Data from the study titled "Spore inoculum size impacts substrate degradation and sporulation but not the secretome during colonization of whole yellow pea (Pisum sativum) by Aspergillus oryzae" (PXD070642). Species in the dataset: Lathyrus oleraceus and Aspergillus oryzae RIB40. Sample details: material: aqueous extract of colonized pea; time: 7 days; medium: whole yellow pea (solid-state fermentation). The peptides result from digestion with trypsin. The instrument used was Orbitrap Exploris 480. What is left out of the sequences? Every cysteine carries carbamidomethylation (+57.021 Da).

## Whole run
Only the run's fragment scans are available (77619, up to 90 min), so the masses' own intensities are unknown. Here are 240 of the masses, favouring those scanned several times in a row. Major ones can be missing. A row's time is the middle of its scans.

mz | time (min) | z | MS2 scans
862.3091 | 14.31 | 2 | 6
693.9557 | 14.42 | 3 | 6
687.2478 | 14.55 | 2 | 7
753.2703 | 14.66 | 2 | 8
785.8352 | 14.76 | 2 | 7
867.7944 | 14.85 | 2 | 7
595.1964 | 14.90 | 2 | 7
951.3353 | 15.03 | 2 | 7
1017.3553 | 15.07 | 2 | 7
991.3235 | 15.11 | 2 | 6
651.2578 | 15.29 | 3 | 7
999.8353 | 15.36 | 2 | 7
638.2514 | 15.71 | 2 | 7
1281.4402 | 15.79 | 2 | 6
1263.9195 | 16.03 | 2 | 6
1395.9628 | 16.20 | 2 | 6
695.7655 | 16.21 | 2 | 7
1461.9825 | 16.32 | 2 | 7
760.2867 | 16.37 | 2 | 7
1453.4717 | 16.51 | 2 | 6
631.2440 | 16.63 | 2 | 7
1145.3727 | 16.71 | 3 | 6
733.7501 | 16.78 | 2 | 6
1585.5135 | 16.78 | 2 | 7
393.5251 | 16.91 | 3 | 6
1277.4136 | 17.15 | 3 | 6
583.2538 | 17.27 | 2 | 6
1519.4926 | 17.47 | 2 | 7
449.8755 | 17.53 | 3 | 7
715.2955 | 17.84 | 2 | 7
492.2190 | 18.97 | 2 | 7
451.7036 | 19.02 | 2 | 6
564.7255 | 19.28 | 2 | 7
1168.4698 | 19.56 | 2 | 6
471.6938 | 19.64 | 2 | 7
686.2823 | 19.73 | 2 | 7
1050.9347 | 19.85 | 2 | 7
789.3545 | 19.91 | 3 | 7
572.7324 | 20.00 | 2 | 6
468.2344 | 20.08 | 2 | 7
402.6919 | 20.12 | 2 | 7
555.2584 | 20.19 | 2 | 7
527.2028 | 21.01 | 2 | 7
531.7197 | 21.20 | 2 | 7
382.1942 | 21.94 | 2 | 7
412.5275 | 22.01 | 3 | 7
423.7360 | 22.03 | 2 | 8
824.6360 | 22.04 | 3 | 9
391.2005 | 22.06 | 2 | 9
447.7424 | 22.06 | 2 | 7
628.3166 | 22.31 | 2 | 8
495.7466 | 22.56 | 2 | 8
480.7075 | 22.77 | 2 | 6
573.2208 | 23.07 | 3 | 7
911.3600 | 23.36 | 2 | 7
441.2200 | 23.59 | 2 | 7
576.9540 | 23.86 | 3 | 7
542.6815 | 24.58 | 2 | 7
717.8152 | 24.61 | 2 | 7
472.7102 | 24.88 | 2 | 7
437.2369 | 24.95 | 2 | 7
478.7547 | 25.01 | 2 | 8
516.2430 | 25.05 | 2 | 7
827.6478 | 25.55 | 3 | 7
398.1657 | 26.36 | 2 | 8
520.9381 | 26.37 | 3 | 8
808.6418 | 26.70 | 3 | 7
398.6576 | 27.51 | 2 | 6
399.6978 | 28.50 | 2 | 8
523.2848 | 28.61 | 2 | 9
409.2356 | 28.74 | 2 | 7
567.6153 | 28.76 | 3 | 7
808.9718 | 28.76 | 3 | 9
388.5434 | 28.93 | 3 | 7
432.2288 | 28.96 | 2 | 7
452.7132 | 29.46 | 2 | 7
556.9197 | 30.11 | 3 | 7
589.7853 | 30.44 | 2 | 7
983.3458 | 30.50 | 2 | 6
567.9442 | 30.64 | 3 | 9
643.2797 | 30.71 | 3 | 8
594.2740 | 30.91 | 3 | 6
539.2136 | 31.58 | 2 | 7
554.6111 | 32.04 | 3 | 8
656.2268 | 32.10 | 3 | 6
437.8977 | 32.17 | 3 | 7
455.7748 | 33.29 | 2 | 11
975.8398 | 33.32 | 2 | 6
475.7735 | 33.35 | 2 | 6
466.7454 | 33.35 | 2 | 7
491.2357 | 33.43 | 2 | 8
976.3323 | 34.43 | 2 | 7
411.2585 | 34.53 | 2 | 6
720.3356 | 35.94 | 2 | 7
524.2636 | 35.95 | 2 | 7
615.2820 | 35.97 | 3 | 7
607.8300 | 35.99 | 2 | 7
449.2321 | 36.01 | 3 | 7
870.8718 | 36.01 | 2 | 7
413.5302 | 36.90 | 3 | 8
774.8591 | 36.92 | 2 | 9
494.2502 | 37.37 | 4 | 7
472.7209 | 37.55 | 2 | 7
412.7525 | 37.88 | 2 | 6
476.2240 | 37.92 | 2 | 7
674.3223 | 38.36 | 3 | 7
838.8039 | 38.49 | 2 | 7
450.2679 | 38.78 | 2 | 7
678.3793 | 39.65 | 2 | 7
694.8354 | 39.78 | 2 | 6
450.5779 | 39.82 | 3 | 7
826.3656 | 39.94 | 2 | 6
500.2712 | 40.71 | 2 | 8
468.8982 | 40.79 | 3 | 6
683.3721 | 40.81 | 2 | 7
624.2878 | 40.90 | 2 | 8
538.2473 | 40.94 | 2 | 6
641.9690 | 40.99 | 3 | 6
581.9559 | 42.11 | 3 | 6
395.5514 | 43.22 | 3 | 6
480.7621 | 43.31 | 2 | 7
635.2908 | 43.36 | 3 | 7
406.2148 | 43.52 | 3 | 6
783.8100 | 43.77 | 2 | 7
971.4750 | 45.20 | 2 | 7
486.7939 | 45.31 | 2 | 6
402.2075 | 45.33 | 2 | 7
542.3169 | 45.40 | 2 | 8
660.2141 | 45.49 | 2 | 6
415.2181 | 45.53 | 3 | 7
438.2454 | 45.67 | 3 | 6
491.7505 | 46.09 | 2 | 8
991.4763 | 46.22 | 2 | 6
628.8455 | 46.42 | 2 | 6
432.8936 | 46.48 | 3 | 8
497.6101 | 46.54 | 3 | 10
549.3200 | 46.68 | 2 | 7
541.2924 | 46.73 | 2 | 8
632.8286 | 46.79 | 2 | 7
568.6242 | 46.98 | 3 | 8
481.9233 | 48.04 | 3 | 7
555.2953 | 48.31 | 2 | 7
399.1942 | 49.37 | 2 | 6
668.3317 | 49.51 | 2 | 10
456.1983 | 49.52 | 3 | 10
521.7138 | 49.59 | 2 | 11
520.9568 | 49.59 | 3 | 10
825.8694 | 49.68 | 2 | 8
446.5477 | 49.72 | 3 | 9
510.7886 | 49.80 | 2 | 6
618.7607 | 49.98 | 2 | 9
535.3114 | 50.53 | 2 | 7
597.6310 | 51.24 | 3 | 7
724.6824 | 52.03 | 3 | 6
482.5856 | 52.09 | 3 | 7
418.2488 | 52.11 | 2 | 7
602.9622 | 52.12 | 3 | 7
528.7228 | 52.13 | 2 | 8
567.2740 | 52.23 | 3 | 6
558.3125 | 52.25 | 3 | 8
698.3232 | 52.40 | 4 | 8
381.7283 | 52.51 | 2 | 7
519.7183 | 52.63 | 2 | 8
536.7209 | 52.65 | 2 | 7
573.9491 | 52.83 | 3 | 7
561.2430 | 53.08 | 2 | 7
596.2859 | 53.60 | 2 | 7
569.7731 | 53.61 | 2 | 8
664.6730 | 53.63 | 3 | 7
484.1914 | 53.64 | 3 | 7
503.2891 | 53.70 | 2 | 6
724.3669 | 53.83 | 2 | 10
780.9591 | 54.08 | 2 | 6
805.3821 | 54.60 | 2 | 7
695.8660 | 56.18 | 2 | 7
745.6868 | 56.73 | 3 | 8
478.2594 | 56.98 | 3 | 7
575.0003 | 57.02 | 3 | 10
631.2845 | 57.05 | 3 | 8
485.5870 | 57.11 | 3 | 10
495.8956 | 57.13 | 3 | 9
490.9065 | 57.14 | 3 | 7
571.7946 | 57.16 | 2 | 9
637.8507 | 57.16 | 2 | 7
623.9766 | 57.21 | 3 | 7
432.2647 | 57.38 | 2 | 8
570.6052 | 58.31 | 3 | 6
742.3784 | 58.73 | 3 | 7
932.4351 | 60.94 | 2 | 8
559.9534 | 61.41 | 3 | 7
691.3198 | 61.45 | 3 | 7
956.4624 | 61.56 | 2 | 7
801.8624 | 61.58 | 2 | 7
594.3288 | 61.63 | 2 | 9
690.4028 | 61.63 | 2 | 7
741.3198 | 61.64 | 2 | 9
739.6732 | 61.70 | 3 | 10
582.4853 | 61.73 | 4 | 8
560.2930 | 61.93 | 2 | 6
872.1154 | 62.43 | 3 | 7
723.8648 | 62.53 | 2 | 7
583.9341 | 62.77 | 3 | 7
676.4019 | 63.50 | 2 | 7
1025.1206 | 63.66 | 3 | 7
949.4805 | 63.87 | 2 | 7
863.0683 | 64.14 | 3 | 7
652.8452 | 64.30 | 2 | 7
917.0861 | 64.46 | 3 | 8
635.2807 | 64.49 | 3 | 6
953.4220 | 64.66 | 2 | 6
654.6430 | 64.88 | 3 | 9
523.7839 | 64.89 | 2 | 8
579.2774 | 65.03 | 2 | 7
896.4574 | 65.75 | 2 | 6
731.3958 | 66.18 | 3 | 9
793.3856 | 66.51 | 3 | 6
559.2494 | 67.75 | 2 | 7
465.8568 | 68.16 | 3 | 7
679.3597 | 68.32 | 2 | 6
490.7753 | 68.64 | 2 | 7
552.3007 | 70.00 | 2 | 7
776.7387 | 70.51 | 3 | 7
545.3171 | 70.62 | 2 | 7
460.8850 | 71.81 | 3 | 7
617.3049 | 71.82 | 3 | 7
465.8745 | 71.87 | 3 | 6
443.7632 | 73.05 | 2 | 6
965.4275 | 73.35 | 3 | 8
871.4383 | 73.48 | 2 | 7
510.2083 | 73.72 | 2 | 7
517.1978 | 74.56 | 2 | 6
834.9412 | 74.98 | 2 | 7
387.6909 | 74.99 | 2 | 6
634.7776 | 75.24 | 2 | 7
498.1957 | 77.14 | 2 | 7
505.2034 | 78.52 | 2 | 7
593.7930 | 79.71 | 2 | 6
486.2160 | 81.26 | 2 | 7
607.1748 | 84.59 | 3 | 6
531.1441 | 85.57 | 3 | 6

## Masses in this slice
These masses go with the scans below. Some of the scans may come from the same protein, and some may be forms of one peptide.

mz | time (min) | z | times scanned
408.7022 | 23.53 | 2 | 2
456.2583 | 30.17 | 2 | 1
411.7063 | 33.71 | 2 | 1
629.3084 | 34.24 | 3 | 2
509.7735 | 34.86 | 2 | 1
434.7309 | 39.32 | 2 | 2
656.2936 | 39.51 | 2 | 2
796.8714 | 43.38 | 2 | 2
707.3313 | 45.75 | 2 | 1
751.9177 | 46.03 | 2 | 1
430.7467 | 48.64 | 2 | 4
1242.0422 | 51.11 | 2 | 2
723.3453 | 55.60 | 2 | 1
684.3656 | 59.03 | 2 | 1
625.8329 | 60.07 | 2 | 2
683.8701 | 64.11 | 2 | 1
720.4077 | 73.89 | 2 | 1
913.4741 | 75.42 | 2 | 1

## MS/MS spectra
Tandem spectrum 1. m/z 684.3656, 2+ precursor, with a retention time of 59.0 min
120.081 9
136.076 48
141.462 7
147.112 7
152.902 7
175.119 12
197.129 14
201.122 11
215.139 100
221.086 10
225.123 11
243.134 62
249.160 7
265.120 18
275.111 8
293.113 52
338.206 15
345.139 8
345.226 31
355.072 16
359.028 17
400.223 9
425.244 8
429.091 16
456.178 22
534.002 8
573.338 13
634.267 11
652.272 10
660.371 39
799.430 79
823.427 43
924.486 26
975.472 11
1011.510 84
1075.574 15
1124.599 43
Candidates:
#1 EIISTYSIDGLR as its M+1 isotope: 99%
From: alpha-amylase (AO090003001498, Q2UIS5)
Assignments:
175.119  y1
345.226  y3
573.338  y5
660.371  y6
823.427  y7
924.486  y8
1011.510  y9
1124.599  y10
243.134  b2
225.123  b2-H2O
338.206  b3-H2O
425.244  b4-H2O
215.139  a2
201.122  internal IS
265.120  internal TY
136.076  Imm-Y

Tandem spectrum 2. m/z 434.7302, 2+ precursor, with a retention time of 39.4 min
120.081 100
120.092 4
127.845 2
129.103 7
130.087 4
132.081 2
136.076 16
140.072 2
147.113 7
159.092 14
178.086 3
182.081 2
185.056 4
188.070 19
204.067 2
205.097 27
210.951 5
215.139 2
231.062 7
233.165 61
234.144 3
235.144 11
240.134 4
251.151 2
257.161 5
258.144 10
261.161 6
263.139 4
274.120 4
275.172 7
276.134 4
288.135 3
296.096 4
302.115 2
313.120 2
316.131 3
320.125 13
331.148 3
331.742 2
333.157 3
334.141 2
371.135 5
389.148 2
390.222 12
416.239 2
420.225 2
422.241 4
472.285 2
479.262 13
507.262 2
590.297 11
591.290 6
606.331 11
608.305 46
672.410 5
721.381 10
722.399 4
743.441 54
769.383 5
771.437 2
Candidates:
#1 FIEGFQK: 98%
From: Phytase A (phyA, Q9C1T1)
Assignments:
147.113  y1
275.172  y2
422.241  y3
479.262  y4
240.134  y4++
608.305  y5
721.381  y6
261.161  b2
129.103  y1-H2O
130.087  y1-NH3
257.161  y2-H2O
258.144  y2-NH3
590.297  y5-H2O
233.165  a2
205.097  internal GF
276.134  internal FQ
316.131  internal EGF-H2O
333.157  internal GFQ
334.141  internal EGF
120.081  Imm-F

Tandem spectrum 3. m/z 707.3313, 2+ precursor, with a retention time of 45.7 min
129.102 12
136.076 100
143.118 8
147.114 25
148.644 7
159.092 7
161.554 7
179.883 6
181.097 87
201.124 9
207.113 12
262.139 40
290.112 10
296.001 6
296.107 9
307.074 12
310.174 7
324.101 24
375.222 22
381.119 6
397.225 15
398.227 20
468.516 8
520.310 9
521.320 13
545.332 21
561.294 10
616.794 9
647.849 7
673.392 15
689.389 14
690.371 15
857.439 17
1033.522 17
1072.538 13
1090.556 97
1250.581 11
Candidates:
#1 YCGGTWRGTIDK: 99%
From: alpha-amylase (AO090003001498, Q2UIS5)
Assignments:
147.114  y1
262.139  y2
375.222  y3
689.389  y6
1033.522  y9
1090.556  y10
1250.581  y11
324.101  b2
381.119  b3
129.102  y1-H2O
1072.538  y10-H2O
616.794  y11-H2O++
296.107  a2
136.076  Imm-Y
159.092  Imm-W

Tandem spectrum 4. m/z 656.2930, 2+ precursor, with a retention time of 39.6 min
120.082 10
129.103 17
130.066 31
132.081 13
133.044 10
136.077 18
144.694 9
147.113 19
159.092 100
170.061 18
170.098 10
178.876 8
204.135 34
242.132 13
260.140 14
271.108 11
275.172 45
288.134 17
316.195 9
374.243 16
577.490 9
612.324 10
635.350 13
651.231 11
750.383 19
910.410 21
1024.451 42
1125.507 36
Candidates:
#1 WTNCDNFVAGK: 99%
From: Probable endo-1,4-beta-xylanase B (xlnB, P87037)
Assignments:
147.113  y1
204.135  y2
275.172  y3
374.243  y4
635.350  y6
750.383  y7
910.410  y8
1024.451  y9
1125.507  y10
288.134  b2
129.103  y1-H2O
260.140  a2
120.082  Imm-F
133.044  Imm-C(cam)
159.092  Imm-W

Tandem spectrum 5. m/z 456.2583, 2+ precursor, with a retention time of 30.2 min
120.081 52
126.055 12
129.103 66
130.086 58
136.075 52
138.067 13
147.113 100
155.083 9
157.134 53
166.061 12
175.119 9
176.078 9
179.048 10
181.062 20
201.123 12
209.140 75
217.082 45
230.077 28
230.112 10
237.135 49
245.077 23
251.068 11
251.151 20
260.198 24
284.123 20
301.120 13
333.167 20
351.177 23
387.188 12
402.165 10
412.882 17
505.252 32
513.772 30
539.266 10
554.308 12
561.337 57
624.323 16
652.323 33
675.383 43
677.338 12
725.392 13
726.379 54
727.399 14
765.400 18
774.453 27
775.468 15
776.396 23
Candidates:
#1 HVNPGFLK: 99%
From: alpha-amylase (AO090003001498, Q2UIS5)
Assignments:
147.113  y1
260.198  y2
561.337  y5
675.383  y6
774.453  y7
237.135  b2
351.177  b3
505.252  b5
652.323  b6
765.400  b7
129.103  y1-H2O
130.086  y1-NH3
333.167  b3-H2O
209.140  a2
624.323  a6
155.083  internal PG
120.081  Imm-F

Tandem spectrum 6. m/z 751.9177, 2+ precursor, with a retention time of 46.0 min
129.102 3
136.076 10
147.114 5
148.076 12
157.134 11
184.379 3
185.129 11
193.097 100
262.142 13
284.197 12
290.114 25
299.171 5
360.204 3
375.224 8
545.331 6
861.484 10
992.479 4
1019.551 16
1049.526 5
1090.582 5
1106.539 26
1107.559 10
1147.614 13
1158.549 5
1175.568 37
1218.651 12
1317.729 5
Candidates:
#1 AIVAGAGTGGTITGLSR as its M+1 isotope: 90%
From: cystathionine beta-synthase (AO090011000931, Q2TZA8)
Assignments:
861.484  y9
1019.551  y11
1090.582  y12
1147.614  y13
1218.651  y14
1317.729  y15
185.129  b2
284.197  b3
157.134  a2
299.171  internal VAGA

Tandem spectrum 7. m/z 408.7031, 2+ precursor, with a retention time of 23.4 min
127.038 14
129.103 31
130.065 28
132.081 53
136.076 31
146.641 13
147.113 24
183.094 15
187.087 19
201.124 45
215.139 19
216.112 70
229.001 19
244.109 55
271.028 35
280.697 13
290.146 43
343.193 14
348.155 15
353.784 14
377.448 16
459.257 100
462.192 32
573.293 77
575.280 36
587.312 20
Candidates:
#1 GWNPGSAK: 55%
From: Probable endo-1,4-beta-xylanase B (xlnB, P87037), if the peptide is right
Assignments:
147.113  y1
459.257  y5
573.293  y6
244.109  b2
129.103  y1-H2O
201.124  y2-NH3
216.112  a2

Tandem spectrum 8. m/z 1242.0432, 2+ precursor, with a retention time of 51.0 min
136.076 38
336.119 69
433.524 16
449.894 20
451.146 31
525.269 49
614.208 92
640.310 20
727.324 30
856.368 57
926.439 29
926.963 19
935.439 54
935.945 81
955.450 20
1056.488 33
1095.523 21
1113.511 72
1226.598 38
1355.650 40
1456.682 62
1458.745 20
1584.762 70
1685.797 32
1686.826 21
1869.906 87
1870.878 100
Candidates:
#1 YGDYDPSTGATELGTVESDGGTYK: 99%
From: Probable endo-1,4-beta-xylanase B (xlnB, P87037)
Assignments:
525.269  y5
727.324  y7
856.368  y8
955.450  y9
1056.488  y10
1113.511  y11
1226.598  y12
1355.650  y13
1456.682  y14
1584.762  y16
1685.797  y17
1869.906  y19
935.439  y19++
336.119  b3
614.208  b5
926.439  y19-H2O++
451.146  internal GDYD
136.076  Imm-Y
935.945  y19++ isotope

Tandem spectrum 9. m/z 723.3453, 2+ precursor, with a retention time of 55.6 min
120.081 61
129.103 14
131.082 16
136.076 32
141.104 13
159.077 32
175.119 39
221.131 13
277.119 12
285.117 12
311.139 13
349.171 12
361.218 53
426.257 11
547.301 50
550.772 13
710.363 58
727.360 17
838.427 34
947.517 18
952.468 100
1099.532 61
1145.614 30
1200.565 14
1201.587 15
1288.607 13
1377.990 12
Candidates:
#1 GTSTFNQYWSVR: 99%
From: Probable endo-1,4-beta-xylanase B (xlnB, P87037)
Assignments:
175.119  y1
361.218  y3
547.301  y4
710.363  y5
838.427  y6
952.468  y7
1099.532  y8
1200.565  y9
159.077  b2
131.082  a2
120.081  Imm-F
136.076  Imm-Y

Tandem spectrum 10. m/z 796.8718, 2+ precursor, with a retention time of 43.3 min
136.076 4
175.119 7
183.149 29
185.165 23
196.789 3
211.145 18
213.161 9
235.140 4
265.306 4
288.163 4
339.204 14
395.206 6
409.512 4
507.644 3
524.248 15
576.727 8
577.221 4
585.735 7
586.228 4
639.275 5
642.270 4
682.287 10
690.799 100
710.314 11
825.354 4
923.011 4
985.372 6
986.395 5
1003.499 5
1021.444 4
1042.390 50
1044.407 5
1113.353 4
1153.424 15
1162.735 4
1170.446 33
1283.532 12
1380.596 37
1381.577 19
Candidates:
#1 VIPLQGCDADEYGR: 99%
From: Phytase A (phyA, Q9C1T1)
Assignments:
175.119  y1
395.206  y3
524.248  y4
639.275  y5
710.314  y6
985.372  y8
1042.390  y9
1170.446  y10
585.735  y10++
1283.532  y11
642.270  y11++
1380.596  y12
690.799  y12++
213.161  b2
1153.424  y10-NH3
576.727  y10-H2O++
577.221  y10-NH3++
682.287  y12-NH3++
185.165  a2
183.149  internal IP-CO
211.145  internal IP
339.204  internal PLQ
136.076  Imm-Y

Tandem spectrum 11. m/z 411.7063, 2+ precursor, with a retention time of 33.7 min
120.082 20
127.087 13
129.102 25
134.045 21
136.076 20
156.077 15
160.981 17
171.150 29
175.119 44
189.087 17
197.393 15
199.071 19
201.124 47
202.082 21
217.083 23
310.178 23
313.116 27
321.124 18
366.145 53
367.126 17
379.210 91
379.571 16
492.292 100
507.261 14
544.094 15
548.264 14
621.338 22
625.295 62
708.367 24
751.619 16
Candidates:
#1 GGSELGFR: 99%
From: alpha-amylase (AO090003001498, Q2UIS5)
Assignments:
175.119  y1
379.210  y3
492.292  y4
621.338  y5
708.367  y6
202.082  b3
313.116  b4-H2O
189.087  internal SE-CO
199.071  internal SE-H2O
217.083  internal SE
120.082  Imm-F

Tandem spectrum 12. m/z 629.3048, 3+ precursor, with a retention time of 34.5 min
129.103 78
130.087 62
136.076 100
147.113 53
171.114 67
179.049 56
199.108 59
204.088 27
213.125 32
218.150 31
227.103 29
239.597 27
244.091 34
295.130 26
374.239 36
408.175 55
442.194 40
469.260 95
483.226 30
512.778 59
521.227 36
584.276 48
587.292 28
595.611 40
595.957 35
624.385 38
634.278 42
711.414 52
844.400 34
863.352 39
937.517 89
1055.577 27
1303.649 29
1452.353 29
Candidates:
#1 TPNEAAYDSPESHIGVAK: 99%
From: cystathionine beta-synthase (AO090011000931, Q2TZA8)
Assignments:
147.113  y1
218.150  y2
374.239  y4
624.385  y6
711.414  y7
937.517  y9
469.260  y9++
512.778  y10++
844.400  y16++
199.108  b2
442.194  b4
584.276  b6
129.103  y1-H2O
130.087  y1-NH3
171.114  a2
227.103  internal PE
136.076  Imm-Y

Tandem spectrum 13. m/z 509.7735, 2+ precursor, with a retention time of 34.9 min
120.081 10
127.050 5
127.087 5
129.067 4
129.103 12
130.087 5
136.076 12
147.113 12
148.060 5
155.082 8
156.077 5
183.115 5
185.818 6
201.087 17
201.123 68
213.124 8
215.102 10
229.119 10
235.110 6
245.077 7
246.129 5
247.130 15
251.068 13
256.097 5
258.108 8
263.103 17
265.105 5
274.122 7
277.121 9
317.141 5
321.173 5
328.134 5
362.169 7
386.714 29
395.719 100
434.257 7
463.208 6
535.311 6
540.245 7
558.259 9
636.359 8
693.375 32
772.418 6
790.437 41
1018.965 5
Candidates:
#1 DLPGTTLSSK: 99%
From: Phytase A (phyA, Q9C1T1)
Assignments:
147.113  y1
321.173  y3
434.257  y4
535.311  y5
636.359  y6
693.375  y7
790.437  y8
395.719  y8++
229.119  b2
129.103  y1-H2O
130.087  y1-NH3
772.418  y8-H2O
386.714  y8-H2O++
201.123  a2
127.087  internal PG-CO
155.082  internal PG

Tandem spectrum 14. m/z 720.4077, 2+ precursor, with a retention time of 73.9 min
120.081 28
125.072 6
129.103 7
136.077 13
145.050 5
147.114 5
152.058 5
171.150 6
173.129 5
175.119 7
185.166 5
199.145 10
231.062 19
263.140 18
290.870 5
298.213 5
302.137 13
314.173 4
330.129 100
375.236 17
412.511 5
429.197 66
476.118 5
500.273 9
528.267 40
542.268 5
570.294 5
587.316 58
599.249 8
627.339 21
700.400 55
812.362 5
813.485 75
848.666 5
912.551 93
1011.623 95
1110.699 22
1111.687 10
Candidates:
#1 DDVVVVILPDSIR: 99%
From: cystathionine beta-synthase (AO090011000931, Q2TZA8)
Assignments:
175.119  y1
375.236  y3
587.316  y5
700.400  y6
813.485  y7
912.551  y8
1011.623  y9
1110.699  y10
231.062  b2
330.129  b3
429.197  b4
528.267  b5
627.339  b6
570.294  y5-NH3
302.137  a3
500.273  a5
171.150  internal VV-CO
199.145  internal VV
298.213  internal VVV
314.173  internal DVV

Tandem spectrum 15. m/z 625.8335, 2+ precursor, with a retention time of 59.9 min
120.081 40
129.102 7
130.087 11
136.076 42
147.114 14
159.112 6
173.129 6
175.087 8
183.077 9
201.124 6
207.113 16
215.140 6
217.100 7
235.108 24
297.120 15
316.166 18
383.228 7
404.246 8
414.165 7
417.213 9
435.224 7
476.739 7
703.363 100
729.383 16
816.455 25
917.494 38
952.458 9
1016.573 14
Candidates:
#1 FSVTLPSDLGSK: 99%
From: DNA, SC011 (AO090011000364, Q2U0N6)
Assignments:
147.114  y1
404.246  y4
703.363  y7
816.455  y8
917.494  y9
1016.573  y10
235.108  b2
435.224  b4
129.102  y1-H2O
130.087  y1-NH3
217.100  b2-H2O
316.166  b3-H2O
417.213  b4-H2O
207.113  a2
173.129  internal VT-CO
201.124  internal VT
215.140  internal TL
120.081  Imm-F

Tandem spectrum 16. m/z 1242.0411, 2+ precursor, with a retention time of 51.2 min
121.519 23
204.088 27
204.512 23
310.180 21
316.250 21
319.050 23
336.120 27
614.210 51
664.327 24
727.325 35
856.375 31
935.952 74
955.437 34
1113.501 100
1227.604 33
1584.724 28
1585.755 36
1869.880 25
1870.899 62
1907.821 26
The same precursor as scan 8 and at about the same time. Shared peaks include scan 8's b3, b5, y7, y8, y9, y11 and y19.
Candidates:
#1 YGDYDPSTGATELGTVESDGGTYK: 90%
From: Probable endo-1,4-beta-xylanase B (xlnB, P87037)
Assignments:
310.180  y2
727.325  y7
856.375  y8
955.437  y9
1113.501  y11
1584.724  y16
1869.880  y19
336.120  b3
614.210  b5

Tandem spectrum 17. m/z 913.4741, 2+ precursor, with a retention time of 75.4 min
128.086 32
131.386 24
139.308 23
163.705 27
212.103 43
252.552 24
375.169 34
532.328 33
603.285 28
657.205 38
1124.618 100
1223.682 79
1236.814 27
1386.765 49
Candidates:
#1 LDPNYVSLQTYPIFR: 90%
From: alpha-amylase (AO090003001498, Q2UIS5)
Assignments:
532.328  y4
1124.618  y9
1223.682  y10
1386.765  y11
603.285  b5
212.103  internal PN
375.169  internal PNY

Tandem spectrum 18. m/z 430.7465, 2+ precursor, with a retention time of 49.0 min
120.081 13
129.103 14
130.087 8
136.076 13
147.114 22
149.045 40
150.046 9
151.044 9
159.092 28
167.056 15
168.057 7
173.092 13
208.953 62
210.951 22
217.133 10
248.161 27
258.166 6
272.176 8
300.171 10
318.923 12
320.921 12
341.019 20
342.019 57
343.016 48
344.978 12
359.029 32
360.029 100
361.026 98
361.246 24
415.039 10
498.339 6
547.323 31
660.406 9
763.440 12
Candidates:
#1 EAIWLTK: 90%
From: alpha-amylase (AO090003001498, Q2UIS5)
Assignments:
147.114  y1
248.161  y2
361.246  y3
547.323  y4
660.406  y5
129.103  y1-H2O
130.087  y1-NH3
173.092  a2
159.092  Imm-W

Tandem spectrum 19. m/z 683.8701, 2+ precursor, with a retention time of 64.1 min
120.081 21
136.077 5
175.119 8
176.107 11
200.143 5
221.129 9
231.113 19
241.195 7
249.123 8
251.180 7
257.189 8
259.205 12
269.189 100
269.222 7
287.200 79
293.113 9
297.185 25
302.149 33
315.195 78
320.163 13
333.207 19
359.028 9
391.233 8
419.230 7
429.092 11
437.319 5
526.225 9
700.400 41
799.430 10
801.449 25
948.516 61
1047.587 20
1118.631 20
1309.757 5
Candidates:
#1 FTAVFTPSIVER: 99%
From: Phytase A (phyA, Q9C1T1)
Assignments:
175.119  y1
700.400  y6
801.449  y7
948.516  y8
1047.587  y9
1118.631  y10
249.123  b2
320.163  b3
419.230  b4
231.113  b2-H2O
302.149  b3-H2O
221.129  a2
391.233  a4
120.081  Imm-F

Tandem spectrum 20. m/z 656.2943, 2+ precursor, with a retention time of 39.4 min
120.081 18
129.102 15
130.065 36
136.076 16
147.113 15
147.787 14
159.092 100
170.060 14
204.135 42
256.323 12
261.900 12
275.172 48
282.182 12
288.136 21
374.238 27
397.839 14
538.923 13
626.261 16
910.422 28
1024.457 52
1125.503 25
Same precursor as scan 4 and at about the same time. Recurring here: that scan's b2, y1, y2, y3, y4, y8, y9 and y10.
Candidates:
#1 WTNCDNFVAGK: 99%
From: Probable endo-1,4-beta-xylanase B (xlnB, P87037)
Assignments:
147.113  y1
204.135  y2
275.172  y3
374.238  y4
910.422  y8
1024.457  y9
1125.503  y10
288.136  b2
129.102  y1-H2O
120.081  Imm-F
159.092  Imm-W

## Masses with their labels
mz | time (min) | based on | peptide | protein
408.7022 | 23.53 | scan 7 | GWNPGSAK (uncertain) | xlnB, if the peptide is right
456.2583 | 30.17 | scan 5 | HVNPGFLK | alpha-amylase (Q2UIS5)
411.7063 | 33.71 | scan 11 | GGSELGFR | alpha-amylase (Q2UIS5)
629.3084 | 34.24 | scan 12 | TPNEAAYDSPESHIGVAK | cystathionine beta-synthase (Q2TZA8)
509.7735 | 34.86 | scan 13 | DLPGTTLSSK | phyA
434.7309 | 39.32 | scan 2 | FIEGFQK | phyA
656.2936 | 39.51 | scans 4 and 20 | WTNCDNFVAGK | xlnB
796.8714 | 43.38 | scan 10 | VIPLQGCDADEYGR | phyA
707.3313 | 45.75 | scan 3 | YCGGTWRGTIDK | alpha-amylase (Q2UIS5)
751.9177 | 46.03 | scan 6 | AIVAGAGTGGTITGLSR as its M+1 isotope | cystathionine beta-synthase (Q2TZA8)
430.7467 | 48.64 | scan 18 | EAIWLTK | alpha-amylase (Q2UIS5)
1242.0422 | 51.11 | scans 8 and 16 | YGDYDPSTGATELGTVESDGGTYK | xlnB
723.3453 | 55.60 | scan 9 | GTSTFNQYWSVR | xlnB
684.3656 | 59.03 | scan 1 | EIISTYSIDGLR as its M+1 isotope | alpha-amylase (Q2UIS5)
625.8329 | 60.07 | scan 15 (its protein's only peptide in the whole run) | FSVTLPSDLGSK | DNA, SC011 (Q2U0N6) (rests on one peptide)
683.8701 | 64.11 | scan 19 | FTAVFTPSIVER | phyA
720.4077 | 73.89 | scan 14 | DDVVVVILPDSIR | cystathionine beta-synthase (Q2TZA8)
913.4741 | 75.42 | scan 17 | LDPNYVSLQTYPIFR | alpha-amylase (Q2UIS5)

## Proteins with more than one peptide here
- Scans 1, 3, 5, 11, 17 and 18: 6 peptides of alpha-amylase (AO090003001498, Q2UIS5). These scans cover residues 60-71, 220-231, 237-244, 371-377 and 401-423 of its 549 residues.
- Scans 2, 10, 13 and 19: 4 peptides of Phytase A (phyA, Q9C1T1). These scans cover residues 172-178, 230-241, 245-254 and 429-442 of its 466 residues.
- Scans 4, 8, 9, 16 and 20: 3 peptides of Probable endo-1,4-beta-xylanase B (xlnB, P87037). These scans cover residues 71-81, 124-147 and 161-172 of its 221 residues. Scan 7 may belong here too.
- Scans 6, 12 and 14: 3 peptides of cystathionine beta-synthase (AO090011000931, Q2TZA8). These scans cover residues 128-145, 187-203 and 307-319 of its 339 residues.